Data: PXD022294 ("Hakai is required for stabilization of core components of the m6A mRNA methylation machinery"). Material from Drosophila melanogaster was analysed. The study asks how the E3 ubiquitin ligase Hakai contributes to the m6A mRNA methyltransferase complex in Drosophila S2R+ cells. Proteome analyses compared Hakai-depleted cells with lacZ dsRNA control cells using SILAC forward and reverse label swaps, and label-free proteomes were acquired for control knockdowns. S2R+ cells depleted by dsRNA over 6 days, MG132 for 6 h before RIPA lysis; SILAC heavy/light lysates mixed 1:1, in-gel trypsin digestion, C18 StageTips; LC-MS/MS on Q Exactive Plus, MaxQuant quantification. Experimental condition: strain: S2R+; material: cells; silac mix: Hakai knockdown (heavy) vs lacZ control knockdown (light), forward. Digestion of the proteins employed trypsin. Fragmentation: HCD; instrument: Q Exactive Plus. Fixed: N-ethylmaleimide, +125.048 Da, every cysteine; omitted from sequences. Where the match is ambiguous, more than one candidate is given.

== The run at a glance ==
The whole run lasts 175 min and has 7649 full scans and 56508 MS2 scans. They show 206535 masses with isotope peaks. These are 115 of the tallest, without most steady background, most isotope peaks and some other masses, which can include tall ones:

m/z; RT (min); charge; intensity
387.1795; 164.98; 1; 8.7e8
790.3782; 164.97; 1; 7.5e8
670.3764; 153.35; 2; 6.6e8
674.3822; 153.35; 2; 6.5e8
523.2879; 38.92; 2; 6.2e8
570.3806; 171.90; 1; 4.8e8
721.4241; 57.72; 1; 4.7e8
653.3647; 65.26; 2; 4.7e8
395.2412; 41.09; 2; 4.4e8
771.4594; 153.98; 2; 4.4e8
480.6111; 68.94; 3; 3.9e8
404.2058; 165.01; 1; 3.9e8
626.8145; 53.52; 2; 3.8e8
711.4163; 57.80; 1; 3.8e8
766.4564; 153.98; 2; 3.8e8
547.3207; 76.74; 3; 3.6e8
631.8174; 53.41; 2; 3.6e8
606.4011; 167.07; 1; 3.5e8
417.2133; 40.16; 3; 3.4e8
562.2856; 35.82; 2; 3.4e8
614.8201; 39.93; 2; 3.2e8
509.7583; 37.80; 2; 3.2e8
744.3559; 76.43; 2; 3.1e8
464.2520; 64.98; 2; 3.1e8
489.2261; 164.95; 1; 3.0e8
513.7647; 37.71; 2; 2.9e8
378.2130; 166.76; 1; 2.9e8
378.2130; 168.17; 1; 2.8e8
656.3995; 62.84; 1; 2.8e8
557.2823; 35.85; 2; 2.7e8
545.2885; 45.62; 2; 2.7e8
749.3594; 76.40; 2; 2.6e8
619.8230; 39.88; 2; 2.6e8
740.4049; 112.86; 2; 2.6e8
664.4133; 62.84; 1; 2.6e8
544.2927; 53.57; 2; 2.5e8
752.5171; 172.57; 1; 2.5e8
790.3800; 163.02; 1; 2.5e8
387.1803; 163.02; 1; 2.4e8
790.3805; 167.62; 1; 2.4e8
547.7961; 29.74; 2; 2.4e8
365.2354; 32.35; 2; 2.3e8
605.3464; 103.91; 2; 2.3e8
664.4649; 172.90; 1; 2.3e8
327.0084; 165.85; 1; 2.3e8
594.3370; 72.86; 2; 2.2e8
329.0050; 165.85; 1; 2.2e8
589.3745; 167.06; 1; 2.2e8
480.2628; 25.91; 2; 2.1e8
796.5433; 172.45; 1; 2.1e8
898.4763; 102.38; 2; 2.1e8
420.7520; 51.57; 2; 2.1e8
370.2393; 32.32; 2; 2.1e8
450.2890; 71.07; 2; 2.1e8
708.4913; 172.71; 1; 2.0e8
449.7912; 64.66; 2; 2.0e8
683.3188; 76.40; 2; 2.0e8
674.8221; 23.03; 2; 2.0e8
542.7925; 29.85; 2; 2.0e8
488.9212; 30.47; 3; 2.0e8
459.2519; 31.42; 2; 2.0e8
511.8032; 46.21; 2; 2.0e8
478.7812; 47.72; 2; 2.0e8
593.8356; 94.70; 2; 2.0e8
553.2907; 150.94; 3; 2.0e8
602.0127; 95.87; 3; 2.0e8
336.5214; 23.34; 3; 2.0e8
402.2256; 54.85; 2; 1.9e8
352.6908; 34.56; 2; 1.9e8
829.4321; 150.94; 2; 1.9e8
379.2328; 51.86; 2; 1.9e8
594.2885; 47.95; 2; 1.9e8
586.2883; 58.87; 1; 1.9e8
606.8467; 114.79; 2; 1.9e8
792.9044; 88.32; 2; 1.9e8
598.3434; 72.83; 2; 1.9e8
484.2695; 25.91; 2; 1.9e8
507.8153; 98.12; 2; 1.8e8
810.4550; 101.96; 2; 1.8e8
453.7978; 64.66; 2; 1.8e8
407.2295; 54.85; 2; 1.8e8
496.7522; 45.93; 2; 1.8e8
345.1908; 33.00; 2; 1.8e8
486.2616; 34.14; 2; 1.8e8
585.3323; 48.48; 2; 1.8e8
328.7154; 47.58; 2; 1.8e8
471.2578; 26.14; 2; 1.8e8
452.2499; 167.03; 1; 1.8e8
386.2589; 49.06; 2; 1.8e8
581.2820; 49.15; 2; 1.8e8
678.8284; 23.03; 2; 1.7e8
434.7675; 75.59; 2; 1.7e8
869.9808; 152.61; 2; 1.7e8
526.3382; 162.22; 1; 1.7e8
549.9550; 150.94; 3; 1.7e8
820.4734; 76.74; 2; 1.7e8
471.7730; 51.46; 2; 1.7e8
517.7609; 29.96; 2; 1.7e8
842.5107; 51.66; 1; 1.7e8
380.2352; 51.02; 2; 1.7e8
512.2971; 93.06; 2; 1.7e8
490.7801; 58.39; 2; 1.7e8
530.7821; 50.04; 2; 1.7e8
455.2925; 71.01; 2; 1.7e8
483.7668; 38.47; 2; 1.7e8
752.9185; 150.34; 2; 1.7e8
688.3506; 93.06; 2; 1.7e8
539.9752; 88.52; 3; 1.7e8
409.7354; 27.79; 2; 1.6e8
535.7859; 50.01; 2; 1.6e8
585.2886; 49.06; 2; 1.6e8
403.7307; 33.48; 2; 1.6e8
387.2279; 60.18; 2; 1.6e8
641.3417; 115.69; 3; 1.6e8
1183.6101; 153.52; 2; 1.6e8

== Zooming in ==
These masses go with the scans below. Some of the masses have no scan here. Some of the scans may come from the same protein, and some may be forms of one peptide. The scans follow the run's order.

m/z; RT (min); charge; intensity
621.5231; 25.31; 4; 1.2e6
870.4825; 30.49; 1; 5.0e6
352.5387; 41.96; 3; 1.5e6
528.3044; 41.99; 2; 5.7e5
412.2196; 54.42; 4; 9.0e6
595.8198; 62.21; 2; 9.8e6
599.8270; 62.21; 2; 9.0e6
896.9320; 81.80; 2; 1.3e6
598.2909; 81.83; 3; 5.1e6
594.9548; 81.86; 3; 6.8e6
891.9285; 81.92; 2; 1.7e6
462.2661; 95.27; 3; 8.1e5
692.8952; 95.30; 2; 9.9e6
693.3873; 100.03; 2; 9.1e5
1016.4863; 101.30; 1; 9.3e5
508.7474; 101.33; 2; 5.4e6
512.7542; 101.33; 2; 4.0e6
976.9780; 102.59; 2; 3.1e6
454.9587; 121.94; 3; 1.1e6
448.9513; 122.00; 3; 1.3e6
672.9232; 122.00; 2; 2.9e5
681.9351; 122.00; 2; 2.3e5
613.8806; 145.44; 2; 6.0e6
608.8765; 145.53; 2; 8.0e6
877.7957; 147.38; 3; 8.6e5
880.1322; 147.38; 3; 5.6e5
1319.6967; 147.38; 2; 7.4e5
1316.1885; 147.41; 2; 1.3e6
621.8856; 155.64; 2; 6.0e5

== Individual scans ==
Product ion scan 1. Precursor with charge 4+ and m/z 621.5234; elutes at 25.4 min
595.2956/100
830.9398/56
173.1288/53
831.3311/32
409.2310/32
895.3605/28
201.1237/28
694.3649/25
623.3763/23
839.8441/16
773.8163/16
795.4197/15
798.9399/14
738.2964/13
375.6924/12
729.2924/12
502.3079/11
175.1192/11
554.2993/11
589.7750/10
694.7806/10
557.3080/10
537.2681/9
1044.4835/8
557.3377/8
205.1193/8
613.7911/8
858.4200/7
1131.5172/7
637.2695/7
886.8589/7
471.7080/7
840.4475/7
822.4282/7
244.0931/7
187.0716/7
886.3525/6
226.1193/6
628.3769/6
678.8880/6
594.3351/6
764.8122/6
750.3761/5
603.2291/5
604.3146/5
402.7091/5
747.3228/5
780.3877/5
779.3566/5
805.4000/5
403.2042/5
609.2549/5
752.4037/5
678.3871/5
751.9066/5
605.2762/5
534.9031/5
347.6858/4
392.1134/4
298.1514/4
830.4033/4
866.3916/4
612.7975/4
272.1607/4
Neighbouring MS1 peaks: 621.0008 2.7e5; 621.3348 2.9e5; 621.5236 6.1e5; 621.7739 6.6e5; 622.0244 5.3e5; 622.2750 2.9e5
Assignments: 175.1192 [y1]; 187.0716 [AD internal]; 205.1193 [y3++]; 226.1193 [b2-H2O]; 244.0931 [DQ internal]; 298.1514 [y5++]; 347.6858 [y6++]; 402.7091 [y7-H2O++]; 403.2042 [y7-NH3++]; 409.2310 [y3]; 595.2956 [y5]; 603.2291 [b5]; 637.2695 [b11++]; 694.3649 [y6]; 694.7806 [b12++]; 729.2924 [b13-H2O++]; 738.2964 [b13++]; 747.3228 [y20+++]; 764.8122 [b14-H2O++]; 773.8163 [b14++]; 805.4000 [y7-NH3]; 822.4282 [y7]; 831.3311 [b15++]; 886.3525 [b16-H2O++]; 886.8589 [b16-H2O++ M+1]; 895.3605 [b16++]
Best hit: DKDEDGRAEQEDSADQVGEPHR (confidence 0.99)

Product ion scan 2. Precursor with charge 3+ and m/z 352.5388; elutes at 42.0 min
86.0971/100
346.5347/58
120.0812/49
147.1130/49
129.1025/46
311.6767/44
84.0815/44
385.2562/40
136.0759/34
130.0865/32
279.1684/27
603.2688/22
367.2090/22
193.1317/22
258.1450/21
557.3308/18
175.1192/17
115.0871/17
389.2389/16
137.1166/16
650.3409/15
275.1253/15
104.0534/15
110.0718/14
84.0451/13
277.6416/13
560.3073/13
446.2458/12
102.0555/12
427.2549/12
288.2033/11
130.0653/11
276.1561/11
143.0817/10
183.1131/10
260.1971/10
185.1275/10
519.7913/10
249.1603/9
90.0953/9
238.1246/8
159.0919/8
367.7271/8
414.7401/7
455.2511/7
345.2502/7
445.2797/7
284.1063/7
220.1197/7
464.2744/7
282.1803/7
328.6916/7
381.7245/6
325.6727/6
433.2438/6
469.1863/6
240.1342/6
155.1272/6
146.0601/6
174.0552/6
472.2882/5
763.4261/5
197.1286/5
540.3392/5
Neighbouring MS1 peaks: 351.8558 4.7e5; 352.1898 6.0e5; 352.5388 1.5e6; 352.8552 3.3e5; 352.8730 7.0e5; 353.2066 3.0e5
Assignments: 84.0451 [imm. E-H2O]; 84.0815 [imm. K-NH3]; 86.0971 [imm. L/I]; 102.0555 [imm. E]; 129.1025 [y1-H2O]; 130.0865 [y1-NH3]; 147.1130 [y1]; 159.0919 [imm. W]; 258.1450 [y2-H2O]; 276.1561 [y2]; 325.6727 [b5-NH3++]; 346.5347 [parent-H2O+++]; 367.2090 [b3-NH3]; 381.7245 [b6-H2O++]; 389.2389 [y3]; 414.7401 [y6++]; 446.2458 [b7-H2O++]; 455.2511 [b7++]; 464.2744 [y7++]; 650.3409 [b5-NH3]; 763.4261 [b6-NH3]
Best hit: QVRPWLEK (confidence 0.99)

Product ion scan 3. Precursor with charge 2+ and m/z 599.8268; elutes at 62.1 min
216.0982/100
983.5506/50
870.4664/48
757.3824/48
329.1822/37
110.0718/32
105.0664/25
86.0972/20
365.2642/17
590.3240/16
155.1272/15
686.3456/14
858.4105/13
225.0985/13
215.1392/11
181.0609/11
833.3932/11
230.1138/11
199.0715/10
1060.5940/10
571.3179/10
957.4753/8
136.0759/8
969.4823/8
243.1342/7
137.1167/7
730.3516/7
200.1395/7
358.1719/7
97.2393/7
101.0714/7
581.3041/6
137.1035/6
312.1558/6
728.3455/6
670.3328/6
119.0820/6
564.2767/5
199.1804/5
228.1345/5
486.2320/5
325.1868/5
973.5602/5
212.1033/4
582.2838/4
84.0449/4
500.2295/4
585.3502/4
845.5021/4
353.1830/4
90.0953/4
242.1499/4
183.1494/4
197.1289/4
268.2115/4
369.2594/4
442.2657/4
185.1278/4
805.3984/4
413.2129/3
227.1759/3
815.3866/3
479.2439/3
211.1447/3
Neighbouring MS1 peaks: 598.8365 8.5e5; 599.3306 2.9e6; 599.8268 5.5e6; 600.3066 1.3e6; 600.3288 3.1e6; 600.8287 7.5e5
Assignments: 84.0449 [imm. Q-NH3]; 86.0972 [imm. L/I]; 101.0714 [imm. Q]; 137.1167 [y1-H2O]; 155.1272 [y1]; 185.1278 [LA internal]; 197.1289 [TL-H2O internal]; 199.0715 [b2-NH3]; 199.1804 [LL-CO internal]; 215.1392 [TL internal]; 216.0982 [b2]; 227.1759 [LL internal]; 242.1499 [QL internal]; 268.2115 [y2]; 312.1558 [b3-NH3]; 329.1822 [b3]; 369.2594 [y3]; 442.2657 [b4]; 571.3179 [y5]; 686.3456 [y6]; 757.3824 [y7]; 870.4664 [y8]; 983.5506 [y9]
Best hit: SQLLADSDTLK[Label:13C(6)15N(2)] (confidence 0.99)

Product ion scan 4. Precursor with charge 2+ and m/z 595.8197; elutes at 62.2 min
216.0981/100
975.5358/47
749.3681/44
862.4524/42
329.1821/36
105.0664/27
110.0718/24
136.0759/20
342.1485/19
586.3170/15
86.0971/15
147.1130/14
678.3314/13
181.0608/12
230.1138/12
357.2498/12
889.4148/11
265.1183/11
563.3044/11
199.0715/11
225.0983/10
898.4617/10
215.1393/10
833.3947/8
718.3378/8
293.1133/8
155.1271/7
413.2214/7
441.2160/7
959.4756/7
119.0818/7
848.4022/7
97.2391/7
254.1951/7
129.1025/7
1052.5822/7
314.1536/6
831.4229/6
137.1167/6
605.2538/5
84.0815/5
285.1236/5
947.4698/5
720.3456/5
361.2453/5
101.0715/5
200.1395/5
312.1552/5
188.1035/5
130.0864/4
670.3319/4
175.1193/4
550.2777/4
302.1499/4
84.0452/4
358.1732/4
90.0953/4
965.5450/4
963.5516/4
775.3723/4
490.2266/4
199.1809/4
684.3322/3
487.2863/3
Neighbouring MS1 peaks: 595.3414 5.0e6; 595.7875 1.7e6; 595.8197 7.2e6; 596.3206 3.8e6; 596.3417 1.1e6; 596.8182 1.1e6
Against scan 3, this peptide measures about 8.01 Da lighter. Shared peaks include that scan's b2 and b3. Shifted by that mass: that scan's y1 to 147.1130, y3 to 361.2453, y5 to 563.3044, y6 to 678.3314, y7 to 749.3681.
Assignments: 84.0452 [imm. Q-NH3]; 84.0815 [imm. K-NH3]; 86.0971 [imm. L/I]; 101.0715 [imm. Q]; 129.1025 [y1-H2O]; 130.0864 [y1-NH3]; 147.1130 [y1]; 188.1035 [a2]; 199.0715 [b2-NH3]; 215.1393 [TL internal]; 216.0981 [b2]; 312.1552 [b3-NH3]; 329.1821 [b3]; 361.2453 [y3]; 563.3044 [y5]; 678.3314 [y6]; 749.3681 [y7]; 862.4524 [y8]; 975.5358 [y9]
Best hit: SQLLADSDTLK (confidence 0.99)

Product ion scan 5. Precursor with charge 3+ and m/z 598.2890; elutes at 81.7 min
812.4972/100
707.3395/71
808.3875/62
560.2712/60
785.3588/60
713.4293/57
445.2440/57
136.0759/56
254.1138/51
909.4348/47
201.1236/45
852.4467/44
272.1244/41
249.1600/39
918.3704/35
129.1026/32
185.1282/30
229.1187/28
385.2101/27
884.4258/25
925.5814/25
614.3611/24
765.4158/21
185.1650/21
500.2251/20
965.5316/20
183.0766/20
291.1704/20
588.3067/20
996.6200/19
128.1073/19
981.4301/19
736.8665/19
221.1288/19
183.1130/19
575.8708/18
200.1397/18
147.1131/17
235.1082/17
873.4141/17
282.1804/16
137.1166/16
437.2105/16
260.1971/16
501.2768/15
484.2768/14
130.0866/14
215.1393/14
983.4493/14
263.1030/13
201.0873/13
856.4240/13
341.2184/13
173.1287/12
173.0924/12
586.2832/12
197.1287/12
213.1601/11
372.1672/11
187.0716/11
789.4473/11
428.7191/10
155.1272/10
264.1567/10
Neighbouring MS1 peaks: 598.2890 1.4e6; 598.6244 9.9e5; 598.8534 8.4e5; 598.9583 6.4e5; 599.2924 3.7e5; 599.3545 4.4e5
Assignments: 136.0759 [imm. Y]; 185.1282 [y1]; 235.1082 [b2]; 272.1244 [y4-NH3++]; 282.1804 [y2]; 372.1672 [b3]; 385.2101 [VGEV internal]; 445.2440 [y3]; 500.2251 [b4]; 560.2712 [y4]; 707.3395 [y5]; 785.3588 [b7]; 808.3875 [y6]; 884.4258 [b8]; 909.4348 [y7]
Best hit: SFHQVGEVTTFDYPR[Label:13C(6)15N(4)] (confidence 0.99)

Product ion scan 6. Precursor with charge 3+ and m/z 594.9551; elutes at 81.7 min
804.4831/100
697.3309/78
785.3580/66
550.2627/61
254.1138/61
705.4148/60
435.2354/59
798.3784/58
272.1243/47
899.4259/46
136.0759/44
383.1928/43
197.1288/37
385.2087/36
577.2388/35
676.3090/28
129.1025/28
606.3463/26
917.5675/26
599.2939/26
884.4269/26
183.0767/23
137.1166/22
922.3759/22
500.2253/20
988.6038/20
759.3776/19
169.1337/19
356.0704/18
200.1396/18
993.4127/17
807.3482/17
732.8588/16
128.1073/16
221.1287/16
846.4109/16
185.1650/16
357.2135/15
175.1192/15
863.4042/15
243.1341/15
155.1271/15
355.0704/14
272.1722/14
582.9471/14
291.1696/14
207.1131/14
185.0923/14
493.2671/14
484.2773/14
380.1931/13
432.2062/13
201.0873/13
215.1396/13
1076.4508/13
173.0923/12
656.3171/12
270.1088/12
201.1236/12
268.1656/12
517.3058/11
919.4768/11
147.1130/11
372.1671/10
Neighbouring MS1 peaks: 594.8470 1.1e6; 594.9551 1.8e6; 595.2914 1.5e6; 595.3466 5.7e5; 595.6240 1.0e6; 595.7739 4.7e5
Relative to scan 5, this peptide measures about 10.00 Da lighter. The peaks in common include scan 5's b3, b4, b7 and b8. Shifted by that mass: scan 5's y2 to 272.1722, y3 to 435.2354, y4 to 550.2627, y5 to 697.3309, y6 to 798.3784.
Assignments: 136.0759 [imm. Y]; 175.1192 [y1]; 207.1131 [a2]; 272.1722 [y2]; 372.1671 [b3]; 385.2087 [VGEV internal]; 435.2354 [y3]; 500.2253 [b4]; 550.2627 [y4]; 599.2939 [b5]; 656.3171 [b6]; 697.3309 [y5]; 785.3580 [b7]; 798.3784 [y6]; 884.4269 [b8]; 899.4259 [y7]
Best hit: SFHQVGEVTTFDYPR (confidence 0.99)

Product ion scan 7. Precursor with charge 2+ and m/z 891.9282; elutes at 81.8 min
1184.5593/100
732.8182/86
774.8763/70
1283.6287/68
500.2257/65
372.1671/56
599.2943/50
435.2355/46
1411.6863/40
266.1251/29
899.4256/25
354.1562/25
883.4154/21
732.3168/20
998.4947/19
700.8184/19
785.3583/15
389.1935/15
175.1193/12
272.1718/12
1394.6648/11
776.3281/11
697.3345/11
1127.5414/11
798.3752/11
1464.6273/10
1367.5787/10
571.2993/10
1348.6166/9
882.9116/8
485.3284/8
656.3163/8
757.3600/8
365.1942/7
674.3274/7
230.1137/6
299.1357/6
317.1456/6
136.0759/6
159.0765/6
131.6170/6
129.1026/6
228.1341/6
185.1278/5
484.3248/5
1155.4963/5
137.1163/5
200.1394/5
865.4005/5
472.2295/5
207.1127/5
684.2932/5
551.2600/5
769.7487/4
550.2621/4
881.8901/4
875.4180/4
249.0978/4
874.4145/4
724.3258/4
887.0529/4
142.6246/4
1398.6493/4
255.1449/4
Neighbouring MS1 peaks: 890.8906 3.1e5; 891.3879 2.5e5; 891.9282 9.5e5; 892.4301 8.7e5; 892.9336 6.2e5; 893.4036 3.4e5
The same neutral mass as scan 6, at another charge and at about the same time. Shared peaks include that scan's b7, y1, y2, y3, y4, y5, y6 and y7.
Assignments: 136.0759 [imm. Y]; 175.1193 [y1]; 200.1394 [QV-CO internal]; 207.1127 [a2]; 228.1341 [QV internal]; 255.1449 [y2-NH3]; 266.1251 [HQ internal]; 272.1718 [y2]; 354.1562 [b3-H2O]; 365.1942 [HQV internal]; 372.1671 [b3]; 435.2355 [y3]; 472.2295 [a4]; 500.2257 [b4]; 550.2621 [y4]; 571.2993 [a5]; 599.2943 [b5]; 656.3163 [b6]; 697.3345 [y5]; 757.3600 [a7]; 774.8763 [y13++]; 785.3583 [b7]; 798.3752 [y6]; 883.4154 [parent-NH3++]; 899.4256 [y7]; 998.4947 [y8]; 1127.5414 [y9]; 1184.5593 [y10]; 1283.6287 [y11]; 1348.6166 [b12]; 1394.6648 [y12-NH3]; 1411.6863 [y12]
Best hit: SFHQVGEVTTFDYPR (confidence 0.99)

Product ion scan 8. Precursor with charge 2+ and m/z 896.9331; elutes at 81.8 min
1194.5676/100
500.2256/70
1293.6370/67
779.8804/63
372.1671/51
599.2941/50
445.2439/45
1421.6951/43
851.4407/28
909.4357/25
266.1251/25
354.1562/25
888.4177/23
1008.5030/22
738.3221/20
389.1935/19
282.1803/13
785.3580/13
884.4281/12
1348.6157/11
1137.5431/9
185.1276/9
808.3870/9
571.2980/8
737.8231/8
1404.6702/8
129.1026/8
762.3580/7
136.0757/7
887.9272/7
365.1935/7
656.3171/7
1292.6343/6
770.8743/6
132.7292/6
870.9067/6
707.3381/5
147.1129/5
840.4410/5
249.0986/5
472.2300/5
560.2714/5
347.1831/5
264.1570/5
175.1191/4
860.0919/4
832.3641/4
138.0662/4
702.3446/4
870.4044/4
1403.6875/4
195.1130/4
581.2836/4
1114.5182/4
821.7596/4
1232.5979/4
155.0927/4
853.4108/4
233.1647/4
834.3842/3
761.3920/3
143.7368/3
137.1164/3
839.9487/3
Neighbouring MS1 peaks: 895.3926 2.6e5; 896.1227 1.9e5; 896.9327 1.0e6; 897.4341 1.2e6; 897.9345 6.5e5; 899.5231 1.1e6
Same neutral mass as scan 5, at another charge and at about the same time. Recurring here: that scan's b8, y1, y2, y3, y4, y5, y6 and y7.
Assignments: 136.0757 [imm. Y]; 185.1276 [y1]; 266.1251 [HQ internal]; 282.1803 [y2]; 354.1562 [b3-H2O]; 365.1935 [HQV internal]; 372.1671 [b3]; 445.2439 [y3]; 472.2300 [a4]; 500.2256 [b4]; 560.2714 [y4]; 571.2980 [a5]; 581.2836 [b5-H2O]; 599.2941 [b5]; 656.3171 [b6]; 702.3446 [y12-H2O++]; 707.3381 [y5]; 770.8743 [y13-H2O++]; 779.8804 [y13++]; 785.3580 [b7]; 808.3870 [y6]; 853.4108 [y14++]; 884.4281 [b8]; 887.9272 [parent-H2O++]; 888.4177 [parent-NH3++]; 909.4357 [y7]; 1008.5030 [y8]; 1137.5431 [y9]; 1194.5676 [y10]; 1293.6370 [y11]; 1348.6157 [b12]; 1403.6875 [y12-H2O]; 1404.6702 [y12-NH3]; 1421.6951 [y12]
Best hit: SFHQVGEVTTFDYPR[Label:13C(6)15N(4)] (confidence 0.99)

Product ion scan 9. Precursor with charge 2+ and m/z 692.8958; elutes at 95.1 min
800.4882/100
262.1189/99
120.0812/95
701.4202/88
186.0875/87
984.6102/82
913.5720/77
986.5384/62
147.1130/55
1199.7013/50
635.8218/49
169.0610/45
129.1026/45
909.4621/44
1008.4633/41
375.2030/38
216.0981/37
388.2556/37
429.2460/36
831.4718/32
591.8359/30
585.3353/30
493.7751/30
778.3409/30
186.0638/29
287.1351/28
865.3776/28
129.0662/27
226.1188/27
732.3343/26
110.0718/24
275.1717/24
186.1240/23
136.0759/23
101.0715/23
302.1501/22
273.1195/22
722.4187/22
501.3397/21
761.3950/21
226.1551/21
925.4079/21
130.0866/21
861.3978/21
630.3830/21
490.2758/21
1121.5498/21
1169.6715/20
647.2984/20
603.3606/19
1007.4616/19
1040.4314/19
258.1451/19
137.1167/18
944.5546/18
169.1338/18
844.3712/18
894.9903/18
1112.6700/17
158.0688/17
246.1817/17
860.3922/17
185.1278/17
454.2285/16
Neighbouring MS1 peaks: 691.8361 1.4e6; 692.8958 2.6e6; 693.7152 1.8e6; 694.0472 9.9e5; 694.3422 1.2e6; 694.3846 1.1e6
Assignments: 101.0715 [imm. Q]; 129.1026 [y1-H2O]; 130.0866 [y1-NH3]; 147.1130 [y1]; 169.0610 [b2-NH3]; 186.0875 [b2]; 258.1451 [y2-NH3]; 273.1195 [b3]; 275.1717 [y2]; 287.1351 [SQA internal]; 388.2556 [y3]; 501.3397 [y4]; 591.8359 [y11-NH3++]; 630.3830 [y5]; 701.4202 [y6]; 800.4882 [y7]; 913.5720 [y8]; 984.6102 [y9]; 1112.6700 [y10]; 1199.7013 [y11]
Best hit: GQSQALVAEIIQK (confidence 0.99)

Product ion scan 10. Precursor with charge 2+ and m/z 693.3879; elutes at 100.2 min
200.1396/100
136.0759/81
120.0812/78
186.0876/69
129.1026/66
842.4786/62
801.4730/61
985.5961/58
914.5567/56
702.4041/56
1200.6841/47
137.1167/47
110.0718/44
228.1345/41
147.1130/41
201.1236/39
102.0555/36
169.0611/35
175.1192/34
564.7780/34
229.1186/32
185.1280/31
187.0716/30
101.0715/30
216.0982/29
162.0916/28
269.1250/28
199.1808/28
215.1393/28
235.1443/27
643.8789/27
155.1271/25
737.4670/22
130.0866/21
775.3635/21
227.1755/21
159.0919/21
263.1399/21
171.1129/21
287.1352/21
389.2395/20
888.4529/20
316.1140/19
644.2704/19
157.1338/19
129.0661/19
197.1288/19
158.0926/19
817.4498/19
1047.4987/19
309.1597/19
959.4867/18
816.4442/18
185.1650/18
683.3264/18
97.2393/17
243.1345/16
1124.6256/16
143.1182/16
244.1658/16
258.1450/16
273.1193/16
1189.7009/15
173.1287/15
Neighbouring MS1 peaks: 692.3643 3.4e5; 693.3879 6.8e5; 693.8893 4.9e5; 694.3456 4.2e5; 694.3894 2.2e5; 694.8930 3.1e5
Compared with scan 9, the neutral mass is about 0.98 Da heavier. The peaks in common include that scan's b2, b3 and y1. Moved by the same mass: that scan's y3 to 389.2395, y6 to 702.4041, y7 to 801.4730, y8 to 914.5567, y9 to 985.5961.
Assignments: 101.0715 [imm. Q]; 102.0555 [imm. E]; 129.1026 [y1-H2O]; 130.0866 [y1-NH3]; 147.1130 [y1]; 158.0926 [a2]; 169.0611 [b2-NH3]; 186.0876 [b2]; 258.1450 [y2-H2O]; 269.1250 [SQA-H2O internal]; 273.1193 [b3]; 287.1352 [SQA internal]; 389.2395 [y3]; 702.4041 [y6]; 801.4730 [y7]; 914.5567 [y8]; 985.5961 [y9]; 1200.6841 [y11]
Best hit: GQSQALVAEIIQ[Deamidated]K (confidence 0.98)

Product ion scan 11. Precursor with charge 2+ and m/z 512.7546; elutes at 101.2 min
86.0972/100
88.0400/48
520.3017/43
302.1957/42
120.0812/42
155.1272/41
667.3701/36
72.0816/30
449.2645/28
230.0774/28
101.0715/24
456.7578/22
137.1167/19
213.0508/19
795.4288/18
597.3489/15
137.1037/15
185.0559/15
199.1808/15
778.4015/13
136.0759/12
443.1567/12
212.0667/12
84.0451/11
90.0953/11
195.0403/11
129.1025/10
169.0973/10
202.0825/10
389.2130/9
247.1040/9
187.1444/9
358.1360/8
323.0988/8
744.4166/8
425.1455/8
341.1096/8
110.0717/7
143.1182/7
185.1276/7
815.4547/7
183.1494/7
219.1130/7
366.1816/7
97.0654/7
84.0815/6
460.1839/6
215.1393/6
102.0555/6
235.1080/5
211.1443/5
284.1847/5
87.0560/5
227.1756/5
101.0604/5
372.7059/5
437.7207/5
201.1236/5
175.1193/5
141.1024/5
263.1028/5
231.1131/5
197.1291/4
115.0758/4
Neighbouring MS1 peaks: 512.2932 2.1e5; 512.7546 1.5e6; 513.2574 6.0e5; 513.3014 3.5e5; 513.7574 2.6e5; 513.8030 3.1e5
Assignments: 84.0451 [imm. Q-NH3]; 87.0560 [imm. N]; 88.0400 [a1]; 101.0715 [imm. Q]; 120.0812 [imm. F]; 137.1167 [y1-H2O]; 155.1272 [y1]; 202.0825 [a2]; 212.0667 [b2-H2O]; 213.0508 [b2-NH3]; 219.1130 [FA internal]; 230.0774 [b2]; 284.1847 [y2-H2O]; 302.1957 [y2]; 341.1096 [b3-NH3]; 358.1360 [b3]; 366.1816 [FAF internal]; 449.2645 [y3]; 520.3017 [y4]; 667.3701 [y5]; 778.4015 [y6-NH3]; 795.4288 [y6]
Best hit: DNQFAFFK[Label:13C(6)15N(2)] (confidence 0.99)

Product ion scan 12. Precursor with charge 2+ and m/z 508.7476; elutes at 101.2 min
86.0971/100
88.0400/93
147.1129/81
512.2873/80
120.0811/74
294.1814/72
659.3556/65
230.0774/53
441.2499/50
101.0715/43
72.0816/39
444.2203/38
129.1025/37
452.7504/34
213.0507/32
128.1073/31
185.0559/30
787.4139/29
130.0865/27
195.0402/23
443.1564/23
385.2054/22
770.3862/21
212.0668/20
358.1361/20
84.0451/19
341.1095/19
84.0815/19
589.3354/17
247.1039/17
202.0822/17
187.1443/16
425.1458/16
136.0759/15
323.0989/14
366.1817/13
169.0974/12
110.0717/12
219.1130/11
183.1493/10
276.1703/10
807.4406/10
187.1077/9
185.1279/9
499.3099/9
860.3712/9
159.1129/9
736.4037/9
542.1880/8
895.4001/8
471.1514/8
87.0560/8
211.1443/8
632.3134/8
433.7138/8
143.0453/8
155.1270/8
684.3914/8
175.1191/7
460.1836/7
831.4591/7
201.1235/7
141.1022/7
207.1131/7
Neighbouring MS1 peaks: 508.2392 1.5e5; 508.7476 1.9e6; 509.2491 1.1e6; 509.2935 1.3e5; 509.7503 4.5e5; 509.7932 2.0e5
Against scan 11, this peptide measures about 8.01 Da lighter. Shared peaks include scan 11's b2 and b3. Moved by the same mass: that scan's y1 to 147.1129, y2 to 294.1814, y3 to 441.2499, y4 to 512.2873, y5 to 659.3556.
Assignments: 84.0451 [imm. Q-NH3]; 84.0815 [imm. K-NH3]; 87.0560 [imm. N]; 88.0400 [a1]; 101.0715 [imm. Q]; 120.0811 [imm. F]; 129.1025 [y1-H2O]; 130.0865 [y1-NH3]; 147.1129 [y1]; 202.0822 [a2]; 212.0668 [b2-H2O]; 213.0507 [b2-NH3]; 219.1130 [FA internal]; 230.0774 [b2]; 276.1703 [y2-H2O]; 294.1814 [y2]; 341.1095 [b3-NH3]; 358.1361 [b3]; 366.1817 [FAF internal]; 441.2499 [y3]; 512.2873 [y4]; 659.3556 [y5]; 770.3862 [y6-NH3]; 787.4139 [y6]
Best hit: DNQFAFFK (confidence 0.99)

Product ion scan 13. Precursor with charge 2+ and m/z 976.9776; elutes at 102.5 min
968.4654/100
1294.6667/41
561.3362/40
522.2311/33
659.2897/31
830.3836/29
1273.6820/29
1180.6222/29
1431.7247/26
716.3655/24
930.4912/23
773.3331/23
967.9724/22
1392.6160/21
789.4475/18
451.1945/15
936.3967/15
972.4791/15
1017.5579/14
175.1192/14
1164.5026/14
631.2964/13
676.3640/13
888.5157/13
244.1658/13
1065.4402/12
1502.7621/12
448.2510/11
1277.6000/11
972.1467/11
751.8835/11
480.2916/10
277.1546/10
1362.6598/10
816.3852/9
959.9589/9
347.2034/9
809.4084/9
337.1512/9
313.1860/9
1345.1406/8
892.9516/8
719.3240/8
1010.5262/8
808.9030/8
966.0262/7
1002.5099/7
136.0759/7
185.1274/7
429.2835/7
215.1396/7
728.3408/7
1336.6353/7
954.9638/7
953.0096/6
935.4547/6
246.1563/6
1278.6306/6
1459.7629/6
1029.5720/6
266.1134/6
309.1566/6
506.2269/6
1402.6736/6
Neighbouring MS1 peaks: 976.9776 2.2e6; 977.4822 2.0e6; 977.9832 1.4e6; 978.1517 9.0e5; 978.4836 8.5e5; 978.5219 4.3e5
Assignments: 136.0759 [imm. Y]; 175.1192 [y1]; 215.1396 [LT internal]; 246.1563 [y2]; 266.1134 [b3]; 309.1566 [a4]; 337.1512 [b4]; 347.2034 [y3]; 448.2510 [y4]; 451.1945 [b5]; 506.2269 [NYEV internal]; 522.2311 [b6]; 561.3362 [y5]; 631.2964 [a7]; 659.2897 [b7]; 676.3640 [y6]; 716.3655 [y12++]; 751.8835 [y13++]; 773.3331 [b8]; 789.4475 [y7]; 808.9030 [y14++]; 809.4084 [y14++ M+1]; 888.5157 [y8]; 892.9516 [y16++]; 936.3967 [b9]; 967.9724 [parent-H2O++]; 968.4654 [parent-NH3++]; 1017.5579 [y9]; 1065.4402 [b10]; 1164.5026 [b11]; 1180.6222 [y10]; 1277.6000 [b12]; 1294.6667 [y11]; 1392.6160 [b13]; 1431.7247 [y12]; 1502.7621 [y13]
Best hit: [Gln->pyro-Glu]-QGPANAHNYEVLDLTTAR (confidence 0.99)

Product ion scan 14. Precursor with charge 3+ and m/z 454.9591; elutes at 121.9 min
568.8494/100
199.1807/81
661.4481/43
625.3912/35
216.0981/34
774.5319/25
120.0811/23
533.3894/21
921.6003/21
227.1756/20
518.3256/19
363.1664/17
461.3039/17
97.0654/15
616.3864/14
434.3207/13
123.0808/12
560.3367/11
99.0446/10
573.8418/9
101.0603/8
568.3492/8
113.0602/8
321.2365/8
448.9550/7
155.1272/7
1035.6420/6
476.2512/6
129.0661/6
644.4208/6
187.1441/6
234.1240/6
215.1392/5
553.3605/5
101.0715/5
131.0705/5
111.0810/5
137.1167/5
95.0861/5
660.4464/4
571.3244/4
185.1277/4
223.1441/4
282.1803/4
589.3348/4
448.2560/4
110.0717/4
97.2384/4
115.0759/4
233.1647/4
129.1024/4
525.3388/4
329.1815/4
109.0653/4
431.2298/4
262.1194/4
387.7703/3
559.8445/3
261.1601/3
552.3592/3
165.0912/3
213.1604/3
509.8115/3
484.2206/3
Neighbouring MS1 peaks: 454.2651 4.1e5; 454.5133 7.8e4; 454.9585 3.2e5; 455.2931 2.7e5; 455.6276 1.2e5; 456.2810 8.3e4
Assignments: 101.0715 [imm. Q]; 120.0811 [imm. F]; 137.1167 [y1-H2O]; 155.1272 [y1]; 187.1441 [LT-CO internal]; 199.1807 [a2]; 213.1604 [VL internal]; 215.1392 [LT internal]; 216.0981 [TN internal]; 227.1756 [b2]; 233.1647 [FL-CO internal]; 234.1240 [NF-CO internal]; 261.1601 [FL internal]; 262.1194 [NF internal]; 321.2365 [y2]; 329.1815 [LTN internal]; 363.1664 [TNF internal]; 387.7703 [y6++]; 434.3207 [y3]; 448.9550 [parent-H2O+++]; 461.3039 [y7++]; 476.2512 [LTNF internal]; 509.8115 [y8-NH3++]; 518.3256 [y8++]; 533.3894 [y4]; 559.8445 [y9-H2O++]; 560.3367 [y9-NH3++]; 568.8494 [y9++]; 571.3244 [b5-H2O]; 589.3348 [b5]; 616.3864 [y10-H2O++]; 625.3912 [y10++]; 644.4208 [y5-NH3]; 661.4481 [y5]; 774.5319 [y6]; 921.6003 [y7]; 1035.6420 [y8]
Best hit: LLTNFLQVLR[Label:13C(6)15N(4)]K[Label:13C(6)15N(2)] (confidence 0.99)

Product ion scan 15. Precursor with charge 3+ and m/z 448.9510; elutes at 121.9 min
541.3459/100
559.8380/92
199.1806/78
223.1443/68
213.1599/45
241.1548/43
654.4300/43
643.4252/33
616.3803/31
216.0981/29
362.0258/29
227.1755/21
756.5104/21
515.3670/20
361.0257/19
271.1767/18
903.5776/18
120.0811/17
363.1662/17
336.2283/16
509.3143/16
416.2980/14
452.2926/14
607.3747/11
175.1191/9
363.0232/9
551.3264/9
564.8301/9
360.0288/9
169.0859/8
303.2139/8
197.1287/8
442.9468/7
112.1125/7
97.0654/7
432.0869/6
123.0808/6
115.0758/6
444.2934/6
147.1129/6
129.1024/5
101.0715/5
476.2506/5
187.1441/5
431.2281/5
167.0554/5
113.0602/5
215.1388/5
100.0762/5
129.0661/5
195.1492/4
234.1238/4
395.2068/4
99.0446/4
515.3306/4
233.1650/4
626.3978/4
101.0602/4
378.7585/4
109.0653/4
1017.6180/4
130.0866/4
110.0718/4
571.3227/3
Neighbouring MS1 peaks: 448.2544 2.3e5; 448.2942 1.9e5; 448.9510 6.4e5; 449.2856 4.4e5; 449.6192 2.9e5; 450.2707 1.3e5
Against scan 14, this peptide measures about 18.02 Da lighter. Shared peaks include scan 14's b2. Moved by the same mass: scan 14's y2 to 303.2139, y3 to 416.2980, y4 to 515.3670, y5 to 643.4252, y6 to 756.5104.
Assignments: 101.0715 [imm. Q]; 120.0811 [imm. F]; 129.1024 [y1-H2O]; 130.0866 [y1-NH3]; 147.1129 [y1]; 187.1441 [LT-CO internal]; 197.1287 [LT-H2O internal]; 199.1806 [a2]; 213.1599 [VL internal]; 215.1388 [LT internal]; 216.0981 [TN internal]; 227.1755 [b2]; 303.2139 [y2]; 363.1662 [TNF internal]; 378.7585 [y6++]; 416.2980 [y3]; 442.9468 [parent-H2O+++]; 452.2926 [y7++]; 476.2506 [LTNF internal]; 509.3143 [y8++]; 515.3670 [y4]; 551.3264 [y9-NH3++]; 559.8380 [y9++]; 571.3227 [b5-H2O]; 607.3747 [y10-H2O++]; 616.3803 [y10++]; 626.3978 [y5-NH3]; 643.4252 [y5]; 756.5104 [y6]; 903.5776 [y7]; 1017.6180 [y8]
Best hit: LLTNFLQVLRK (confidence 0.99)

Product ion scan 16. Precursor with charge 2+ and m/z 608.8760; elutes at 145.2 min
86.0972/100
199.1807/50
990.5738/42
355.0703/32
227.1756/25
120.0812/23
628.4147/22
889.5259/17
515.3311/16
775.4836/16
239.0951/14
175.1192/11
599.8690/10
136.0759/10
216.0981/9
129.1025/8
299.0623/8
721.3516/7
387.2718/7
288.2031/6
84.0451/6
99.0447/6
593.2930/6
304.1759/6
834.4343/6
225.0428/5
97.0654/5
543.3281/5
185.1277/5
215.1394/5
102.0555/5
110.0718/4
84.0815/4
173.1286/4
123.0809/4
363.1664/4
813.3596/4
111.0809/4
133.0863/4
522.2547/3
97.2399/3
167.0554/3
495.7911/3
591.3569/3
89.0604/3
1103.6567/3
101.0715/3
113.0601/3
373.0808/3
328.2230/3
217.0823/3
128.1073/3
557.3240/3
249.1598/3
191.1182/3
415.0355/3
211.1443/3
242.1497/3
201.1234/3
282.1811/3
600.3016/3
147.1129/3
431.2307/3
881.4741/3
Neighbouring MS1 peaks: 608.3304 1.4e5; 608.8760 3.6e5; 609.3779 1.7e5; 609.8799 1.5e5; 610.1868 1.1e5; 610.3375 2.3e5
Against scan 15, this peptide measures about 128.09 Da lighter. The peaks in common include that scan's b2. Shifted by that mass: scan 15's y2 to 175.1192 (y1 here), y3 to 288.2031 (y2 here), y4 to 387.2718 (y3 here), y5 to 515.3311 (y4 here), y6 to 628.4147 (y5 here).
Assignments: 84.0451 [imm. Q-NH3]; 86.0972 [imm. L/I]; 101.0715 [imm. Q]; 120.0812 [imm. F]; 175.1192 [y1]; 199.1807 [a2]; 215.1394 [LT internal]; 216.0981 [TN internal]; 227.1756 [b2]; 242.1497 [LQ internal]; 288.2031 [y2]; 328.2230 [b3]; 363.1664 [TNF internal]; 387.2718 [y3]; 495.7911 [y8++]; 515.3311 [y4]; 543.3281 [y9-H2O++]; 599.8690 [parent-H2O++]; 628.4147 [y5]; 775.4836 [y6]; 889.5259 [y7]; 990.5738 [y8]; 1103.6567 [y9]
Best hit: LLTNFLQVLR (confidence 0.99)

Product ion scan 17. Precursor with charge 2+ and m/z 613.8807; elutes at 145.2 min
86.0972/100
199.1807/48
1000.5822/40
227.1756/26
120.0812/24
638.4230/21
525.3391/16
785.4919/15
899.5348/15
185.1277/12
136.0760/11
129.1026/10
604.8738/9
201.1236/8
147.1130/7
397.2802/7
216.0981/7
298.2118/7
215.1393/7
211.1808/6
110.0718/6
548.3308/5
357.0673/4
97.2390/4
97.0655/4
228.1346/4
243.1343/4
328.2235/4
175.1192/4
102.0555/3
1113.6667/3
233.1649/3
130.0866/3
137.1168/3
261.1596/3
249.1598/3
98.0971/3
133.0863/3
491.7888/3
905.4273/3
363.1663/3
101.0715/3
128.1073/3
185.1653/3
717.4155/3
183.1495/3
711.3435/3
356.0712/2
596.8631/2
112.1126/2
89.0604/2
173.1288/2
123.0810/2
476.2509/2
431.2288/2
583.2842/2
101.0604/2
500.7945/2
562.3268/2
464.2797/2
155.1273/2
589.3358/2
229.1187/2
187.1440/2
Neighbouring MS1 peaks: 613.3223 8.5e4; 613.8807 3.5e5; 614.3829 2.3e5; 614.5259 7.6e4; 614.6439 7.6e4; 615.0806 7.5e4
Relative to scan 16, this peptide measures about 10.01 Da heavier. The peaks in common include that scan's b2 and b3. Shifted by that mass: scan 16's y1 to 185.1277, y2 to 298.2118, y3 to 397.2802, y4 to 525.3391, y5 to 638.4230.
Assignments: 86.0972 [imm. L/I]; 101.0715 [imm. Q]; 120.0812 [imm. F]; 185.1277 [y1]; 187.1440 [LT-CO internal]; 199.1807 [a2]; 215.1393 [LT internal]; 216.0981 [TN internal]; 227.1756 [b2]; 228.1346 [QV internal]; 233.1649 [FL-CO internal]; 261.1596 [FL internal]; 298.2118 [y2]; 328.2235 [b3]; 363.1663 [TNF internal]; 397.2802 [y3]; 476.2509 [LTNF internal]; 491.7888 [y8-H2O++]; 500.7945 [y8++]; 525.3391 [y4]; 548.3308 [y9-H2O++]; 589.3358 [b5]; 604.8738 [parent-H2O++]; 638.4230 [y5]; 785.4919 [y6]; 899.5348 [y7]; 1000.5822 [y8]; 1113.6667 [y9]
Best hit: LLTNFLQVLR[Label:13C(6)15N(4)] (confidence 0.99)

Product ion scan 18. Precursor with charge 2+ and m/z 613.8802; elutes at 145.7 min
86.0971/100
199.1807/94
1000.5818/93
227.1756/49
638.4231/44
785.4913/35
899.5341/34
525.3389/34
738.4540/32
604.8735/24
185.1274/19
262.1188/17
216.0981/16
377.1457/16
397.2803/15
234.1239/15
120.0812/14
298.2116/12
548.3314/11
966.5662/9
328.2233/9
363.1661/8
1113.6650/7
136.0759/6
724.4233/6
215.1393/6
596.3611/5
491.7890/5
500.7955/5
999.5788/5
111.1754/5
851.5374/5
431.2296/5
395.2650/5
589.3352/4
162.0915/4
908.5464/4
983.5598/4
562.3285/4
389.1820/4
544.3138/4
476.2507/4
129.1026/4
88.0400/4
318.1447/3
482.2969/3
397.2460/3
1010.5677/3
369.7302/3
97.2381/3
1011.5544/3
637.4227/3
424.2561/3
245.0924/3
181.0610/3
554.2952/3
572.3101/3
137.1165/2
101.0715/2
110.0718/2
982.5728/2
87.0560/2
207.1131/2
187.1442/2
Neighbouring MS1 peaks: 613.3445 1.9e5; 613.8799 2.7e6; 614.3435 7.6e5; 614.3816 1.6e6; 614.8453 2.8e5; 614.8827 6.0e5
Same precursor as scan 17 and at about the same time. Recurring here: that scan's y3, y4, y5, y6, y7, y8, y8++ and y9.
Assignments: 86.0971 [imm. L/I]; 87.0560 [imm. N]; 101.0715 [imm. Q]; 120.0812 [imm. F]; 185.1274 [y1]; 187.1442 [LT-CO internal]; 199.1807 [a2]; 215.1393 [LT internal]; 216.0981 [TN internal]; 227.1756 [b2]; 234.1239 [NF-CO internal]; 262.1188 [NF internal]; 298.2116 [y2]; 328.2233 [b3]; 363.1661 [TNF internal]; 397.2803 [y3]; 424.2561 [b4-H2O]; 476.2507 [LTNF internal]; 491.7890 [y8-H2O++]; 500.7955 [y8++]; 525.3389 [y4]; 548.3314 [y9-H2O++]; 572.3101 [b5-NH3]; 589.3352 [b5]; 604.8735 [parent-H2O++]; 638.4231 [y5]; 785.4913 [y6]; 899.5341 [y7]; 982.5728 [y8-H2O]; 983.5598 [y8-NH3]; 1000.5818 [y8]; 1113.6650 [y9]
Best hit: LLTNFLQVLR[Label:13C(6)15N(4)] (confidence 0.99)

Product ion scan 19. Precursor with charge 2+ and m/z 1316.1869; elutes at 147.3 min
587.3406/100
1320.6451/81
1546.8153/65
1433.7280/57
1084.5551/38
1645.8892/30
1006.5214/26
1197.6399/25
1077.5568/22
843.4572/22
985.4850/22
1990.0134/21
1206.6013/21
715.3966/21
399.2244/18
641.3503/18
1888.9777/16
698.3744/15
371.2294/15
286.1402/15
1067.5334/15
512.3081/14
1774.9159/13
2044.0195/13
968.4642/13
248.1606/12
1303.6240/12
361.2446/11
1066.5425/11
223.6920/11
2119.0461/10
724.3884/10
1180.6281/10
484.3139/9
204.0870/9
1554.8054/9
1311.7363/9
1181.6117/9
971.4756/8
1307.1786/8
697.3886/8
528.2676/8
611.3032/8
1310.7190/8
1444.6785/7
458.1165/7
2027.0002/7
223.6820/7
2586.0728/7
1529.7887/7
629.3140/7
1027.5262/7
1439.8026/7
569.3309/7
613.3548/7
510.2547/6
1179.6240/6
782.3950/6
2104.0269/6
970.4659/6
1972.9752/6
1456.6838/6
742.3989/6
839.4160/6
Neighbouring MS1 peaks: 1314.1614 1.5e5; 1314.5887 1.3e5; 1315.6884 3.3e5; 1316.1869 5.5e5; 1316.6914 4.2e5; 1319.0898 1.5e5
Assignments: 248.1606 [y2]; 286.1402 [b3]; 361.2446 [y3]; 371.2294 [a4]; 399.2244 [b4]; 484.3139 [a5]; 512.3081 [b5]; 569.3309 [y5-H2O]; 587.3406 [y5]; 613.3548 [a6]; 641.3503 [b6]; 697.3886 [y6-H2O]; 698.3744 [y6-NH3]; 715.3966 [y6]; 724.3884 [b7-H2O]; 742.3989 [b7]; 839.4160 [b8-NH3]; 843.4572 [y7]; 968.4642 [b9-NH3]; 985.4850 [b9]; 1006.5214 [y8]; 1066.5425 [b10-H2O]; 1067.5334 [b10-NH3]; 1077.5568 [y9]; 1084.5551 [b10]; 1179.6240 [b11-H2O]; 1180.6281 [b11-H2O M+1]; 1197.6399 [b11]; 1206.6013 [y10]; 1303.6240 [y11-NH3]; 1307.1786 [parent-NH3++]; 1310.7190 [b12]; 1320.6451 [y11]; 1433.7280 [y12]; 1529.7887 [y13-NH3]; 1546.8153 [y13]; 1645.8892 [y14]; 1774.9159 [y15]; 1888.9777 [y16]; 1972.9752 [y17-NH3]; 1990.0134 [y17]; 2027.0002 [b18-NH3]; 2044.0195 [b18]; 2119.0461 [y18]
Best hit: LGDILETNEVLLNEAYQQPELTK at M+1 (confidence 0.99)

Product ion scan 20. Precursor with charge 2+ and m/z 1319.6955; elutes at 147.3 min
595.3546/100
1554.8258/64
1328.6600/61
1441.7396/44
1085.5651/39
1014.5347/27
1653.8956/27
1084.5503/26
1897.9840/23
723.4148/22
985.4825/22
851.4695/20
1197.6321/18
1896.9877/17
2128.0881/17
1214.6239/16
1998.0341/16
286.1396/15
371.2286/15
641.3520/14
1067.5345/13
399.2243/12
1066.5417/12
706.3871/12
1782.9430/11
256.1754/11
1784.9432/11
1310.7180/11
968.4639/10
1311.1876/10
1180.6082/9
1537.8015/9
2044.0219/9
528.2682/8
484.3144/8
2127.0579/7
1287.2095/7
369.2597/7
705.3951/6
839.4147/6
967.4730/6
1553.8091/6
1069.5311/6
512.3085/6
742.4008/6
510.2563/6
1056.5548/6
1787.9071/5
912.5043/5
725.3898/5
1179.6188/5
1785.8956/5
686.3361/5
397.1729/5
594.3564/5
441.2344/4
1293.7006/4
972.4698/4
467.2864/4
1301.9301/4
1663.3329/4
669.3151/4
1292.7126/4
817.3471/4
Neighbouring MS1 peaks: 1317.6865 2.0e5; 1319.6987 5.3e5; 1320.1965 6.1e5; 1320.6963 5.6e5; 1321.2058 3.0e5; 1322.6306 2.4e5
Assignments: 256.1754 [y2]; 286.1396 [b3]; 369.2597 [y3]; 371.2286 [a4]; 399.2243 [b4]; 441.2344 [PELT internal]; 484.3144 [a5]; 512.3085 [b5]; 595.3546 [y5]; 641.3520 [b6]; 705.3951 [y6-H2O]; 706.3871 [y6-NH3]; 723.4148 [y6]; 742.4008 [b7]; 839.4147 [b8-NH3]; 851.4695 [y7]; 967.4730 [b9-H2O]; 968.4639 [b9-NH3]; 985.4825 [b9]; 1014.5347 [y8]; 1056.5548 [a10]; 1066.5417 [b10-H2O]; 1067.5345 [b10-NH3]; 1084.5503 [b10]; 1085.5651 [y9]; 1179.6188 [b11-H2O]; 1180.6082 [b11-NH3]; 1197.6321 [b11]; 1214.6239 [y10]; 1292.7126 [b12-H2O]; 1293.7006 [b12-NH3]; 1310.7180 [b12]; 1311.1876 [parent-NH3++]; 1328.6600 [y11]; 1441.7396 [y12]; 1537.8015 [y13-NH3]; 1553.8091 [b14]; 1554.8258 [y13]; 1653.8956 [y14]; 1782.9430 [y15]; 1787.9071 [b16]; 1896.9877 [y16]; 1897.9840 [y16 M+1]; 1998.0341 [y17]; 2044.0219 [b18]; 2127.0579 [y18]
Best hit: LGDILETNEVLLNEAYQQPELTK[Label:13C(6)15N(2)] (confidence 0.99)

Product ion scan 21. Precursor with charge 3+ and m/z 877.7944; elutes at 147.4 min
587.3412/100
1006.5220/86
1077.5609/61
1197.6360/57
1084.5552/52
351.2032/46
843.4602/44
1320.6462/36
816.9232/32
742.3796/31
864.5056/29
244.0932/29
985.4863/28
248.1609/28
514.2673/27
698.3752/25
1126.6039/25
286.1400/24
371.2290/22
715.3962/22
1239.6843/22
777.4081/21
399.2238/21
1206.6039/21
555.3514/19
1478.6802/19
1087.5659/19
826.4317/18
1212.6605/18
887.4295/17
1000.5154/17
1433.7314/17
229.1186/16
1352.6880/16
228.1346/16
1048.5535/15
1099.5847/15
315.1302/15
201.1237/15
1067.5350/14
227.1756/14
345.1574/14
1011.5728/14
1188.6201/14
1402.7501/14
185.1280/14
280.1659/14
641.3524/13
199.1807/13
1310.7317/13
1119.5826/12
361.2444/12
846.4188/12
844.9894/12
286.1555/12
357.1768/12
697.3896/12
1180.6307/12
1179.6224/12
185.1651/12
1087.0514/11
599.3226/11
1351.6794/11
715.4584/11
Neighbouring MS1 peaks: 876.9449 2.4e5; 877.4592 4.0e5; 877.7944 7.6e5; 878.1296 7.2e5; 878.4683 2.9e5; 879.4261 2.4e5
Assignments: 199.1807 [IL-CO internal]; 201.1237 [DI-CO internal]; 227.1756 [IL internal]; 228.1346 [LN internal]; 229.1186 [DI internal]; 244.0932 [NE internal]; 248.1609 [y2]; 286.1400 [b3]; 315.1302 [NEA internal]; 357.1768 [LNE internal]; 361.2444 [y3]; 371.2290 [a4]; 399.2238 [b4]; 587.3412 [y5]; 641.3524 [b6]; 697.3896 [y6-H2O]; 698.3752 [y6-NH3]; 715.3962 [y6]; 826.4317 [y7-NH3]; 843.4602 [y7]; 985.4863 [b9]; 1006.5220 [y8]; 1067.5350 [b10-NH3]; 1077.5609 [y9]; 1084.5552 [b10]; 1179.6224 [b11-H2O]; 1180.6307 [b11-H2O M+1]; 1197.6360 [b11]; 1206.6039 [y10]; 1310.7317 [b12]; 1320.6462 [y11]; 1433.7314 [y12]
Best hit: LGDILETNEVLLNEAYQQPELTK at M+1 (confidence 0.99)

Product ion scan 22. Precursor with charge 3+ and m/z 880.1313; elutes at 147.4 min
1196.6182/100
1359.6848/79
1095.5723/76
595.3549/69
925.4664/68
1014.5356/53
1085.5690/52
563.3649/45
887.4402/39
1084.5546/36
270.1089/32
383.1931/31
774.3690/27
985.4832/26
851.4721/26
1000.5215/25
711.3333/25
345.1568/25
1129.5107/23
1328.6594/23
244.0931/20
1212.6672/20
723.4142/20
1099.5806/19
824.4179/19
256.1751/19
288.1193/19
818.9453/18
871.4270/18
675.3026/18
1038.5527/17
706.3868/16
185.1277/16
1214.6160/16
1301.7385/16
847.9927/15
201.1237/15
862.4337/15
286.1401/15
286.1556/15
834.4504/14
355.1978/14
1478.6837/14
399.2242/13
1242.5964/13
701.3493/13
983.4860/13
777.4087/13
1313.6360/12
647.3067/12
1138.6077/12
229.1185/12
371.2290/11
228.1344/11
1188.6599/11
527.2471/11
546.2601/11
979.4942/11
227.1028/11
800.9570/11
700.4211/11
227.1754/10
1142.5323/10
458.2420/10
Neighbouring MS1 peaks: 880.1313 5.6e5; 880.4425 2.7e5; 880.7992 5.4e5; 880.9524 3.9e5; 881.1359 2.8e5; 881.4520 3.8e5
Same neutral mass as scan 20, in a different charge state and at about the same time. The peaks in common include scan 20's y2, y5, y6, y7, y8, y9, y10 and y11.
Assignments: 256.1751 [y2]; 286.1401 [b3]; 371.2290 [a4]; 399.2242 [b4]; 595.3549 [y5]; 706.3868 [y6-NH3]; 723.4142 [y6]; 818.9453 [y14-NH3++]; 834.4504 [y7-NH3]; 851.4721 [y7]; 985.4832 [b9]; 1014.5356 [y8]; 1084.5546 [b10]; 1085.5690 [y9]; 1214.6160 [y10]; 1328.6594 [y11]
Best hit: LGDILETNEVLLNEAYQQPELTK[Label:13C(6)15N(2)] (confidence 0.99)

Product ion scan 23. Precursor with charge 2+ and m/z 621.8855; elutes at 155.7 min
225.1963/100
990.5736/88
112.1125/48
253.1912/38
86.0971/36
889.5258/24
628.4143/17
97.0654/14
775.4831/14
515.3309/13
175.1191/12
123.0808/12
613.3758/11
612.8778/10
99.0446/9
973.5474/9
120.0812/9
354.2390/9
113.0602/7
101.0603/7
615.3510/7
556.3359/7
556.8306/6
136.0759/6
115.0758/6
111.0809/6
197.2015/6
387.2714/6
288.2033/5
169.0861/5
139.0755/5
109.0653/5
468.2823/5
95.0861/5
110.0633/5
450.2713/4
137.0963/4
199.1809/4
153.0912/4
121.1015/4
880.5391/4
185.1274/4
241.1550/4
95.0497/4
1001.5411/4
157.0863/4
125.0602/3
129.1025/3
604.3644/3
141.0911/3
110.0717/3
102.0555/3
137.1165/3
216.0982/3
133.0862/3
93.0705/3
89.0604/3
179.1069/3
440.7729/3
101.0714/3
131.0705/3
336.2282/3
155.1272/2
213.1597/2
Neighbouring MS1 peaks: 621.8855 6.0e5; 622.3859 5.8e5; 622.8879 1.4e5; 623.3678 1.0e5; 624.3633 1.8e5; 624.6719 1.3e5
Relative to scan 16, the neutral mass is about 26.02 Da heavier. Shared peaks include scan 16's y1, y2, y3, y4, y5, y6, y7 and y8. Shifted by that mass: that scan's b2 to 253.1912, b3 to 354.2390.
Assignments: 86.0971 [imm. L/I]; 101.0714 [imm. Q]; 112.1125 [a1]; 120.0812 [imm. F]; 175.1191 [y1]; 213.1597 [VL internal]; 216.0982 [TN internal]; 225.1963 [a2]; 253.1912 [b2]; 288.2033 [y2]; 336.2282 [b3-H2O]; 354.2390 [b3]; 387.2714 [y3]; 450.2713 [b4-H2O]; 468.2823 [b4]; 515.3309 [y4]; 612.8778 [parent-H2O++]; 613.3758 [parent-H2O++ M+1]; 615.3510 [b5]; 628.4143 [y5]; 775.4831 [y6]; 889.5258 [y7]; 973.5474 [y8-NH3]; 990.5736 [y8]
Best hit: [Delta:H(2)C(2)]-LLTNFLQVLR (confidence 0.80)

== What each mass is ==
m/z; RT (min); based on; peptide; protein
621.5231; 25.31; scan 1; DKDEDGRAEQEDSADQVGEPHR; sud1
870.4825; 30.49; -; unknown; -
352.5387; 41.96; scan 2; QVRPWLEK; sud1
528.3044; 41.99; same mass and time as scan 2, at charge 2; QVRPWLEK; sud1
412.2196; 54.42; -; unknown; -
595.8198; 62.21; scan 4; SQLLADSDTLK; sud1
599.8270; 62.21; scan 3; SQLLADSDTLK[Label:13C(6)15N(2)]; sud1
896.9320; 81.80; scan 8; SFHQVGEVTTFDYPR[Label:13C(6)15N(4)]; sud1
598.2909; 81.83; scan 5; SFHQVGEVTTFDYPR[Label:13C(6)15N(4)]; sud1
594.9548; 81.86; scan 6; SFHQVGEVTTFDYPR; sud1
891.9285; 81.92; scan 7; SFHQVGEVTTFDYPR; sud1
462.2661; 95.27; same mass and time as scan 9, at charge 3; GQSQALVAEIIQK; sud1
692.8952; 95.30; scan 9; GQSQALVAEIIQK; sud1
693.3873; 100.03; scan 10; GQSQALVAEIIQ[Deamidated]K; sud1
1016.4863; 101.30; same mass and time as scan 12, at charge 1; DNQFAFFK; sud1
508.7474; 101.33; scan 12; DNQFAFFK; sud1
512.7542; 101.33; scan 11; DNQFAFFK[Label:13C(6)15N(2)]; sud1
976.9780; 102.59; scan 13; [Gln->pyro-Glu]-QGPANAHNYEVLDLTTAR; sud1
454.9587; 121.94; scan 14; LLTNFLQVLR[Label:13C(6)15N(4)]K[Label:13C(6)15N(2)]; sud1
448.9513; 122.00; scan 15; LLTNFLQVLRK; sud1
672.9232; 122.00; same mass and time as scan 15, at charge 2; LLTNFLQVLRK; sud1
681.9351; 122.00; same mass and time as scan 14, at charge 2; LLTNFLQVLR[Label:13C(6)15N(4)]K[Label:13C(6)15N(2)]; sud1
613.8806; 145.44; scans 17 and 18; LLTNFLQVLR[Label:13C(6)15N(4)]; sud1
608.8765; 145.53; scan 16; LLTNFLQVLR; sud1
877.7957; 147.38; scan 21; LGDILETNEVLLNEAYQQPELTK at M+1; sud1
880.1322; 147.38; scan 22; LGDILETNEVLLNEAYQQPELTK[Label:13C(6)15N(2)]; sud1
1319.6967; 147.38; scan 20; LGDILETNEVLLNEAYQQPELTK[Label:13C(6)15N(2)]; sud1
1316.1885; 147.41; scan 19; LGDILETNEVLLNEAYQQPELTK at M+1; sud1
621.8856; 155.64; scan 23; [Delta:H(2)C(2)]-LLTNFLQVLR (uncertain); sud1, if the peptide is right

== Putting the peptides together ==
- Scans 1, 2, 3, 4, 5, 6, 7, 8, 9, 10, 11, 12, 13, 14, 15, 16, 17, 18, 19, 20, 21 and 22: 10 peptides of Prolyl 3-hydroxylase sudestada1 (sud1, Q9I7H9). These scans cover residues 15-36, 41-63, 103-115, 142-160, 240-247, 252-266, 348-358 and 362-379 of its 536 residues. Scan 23 may belong here too.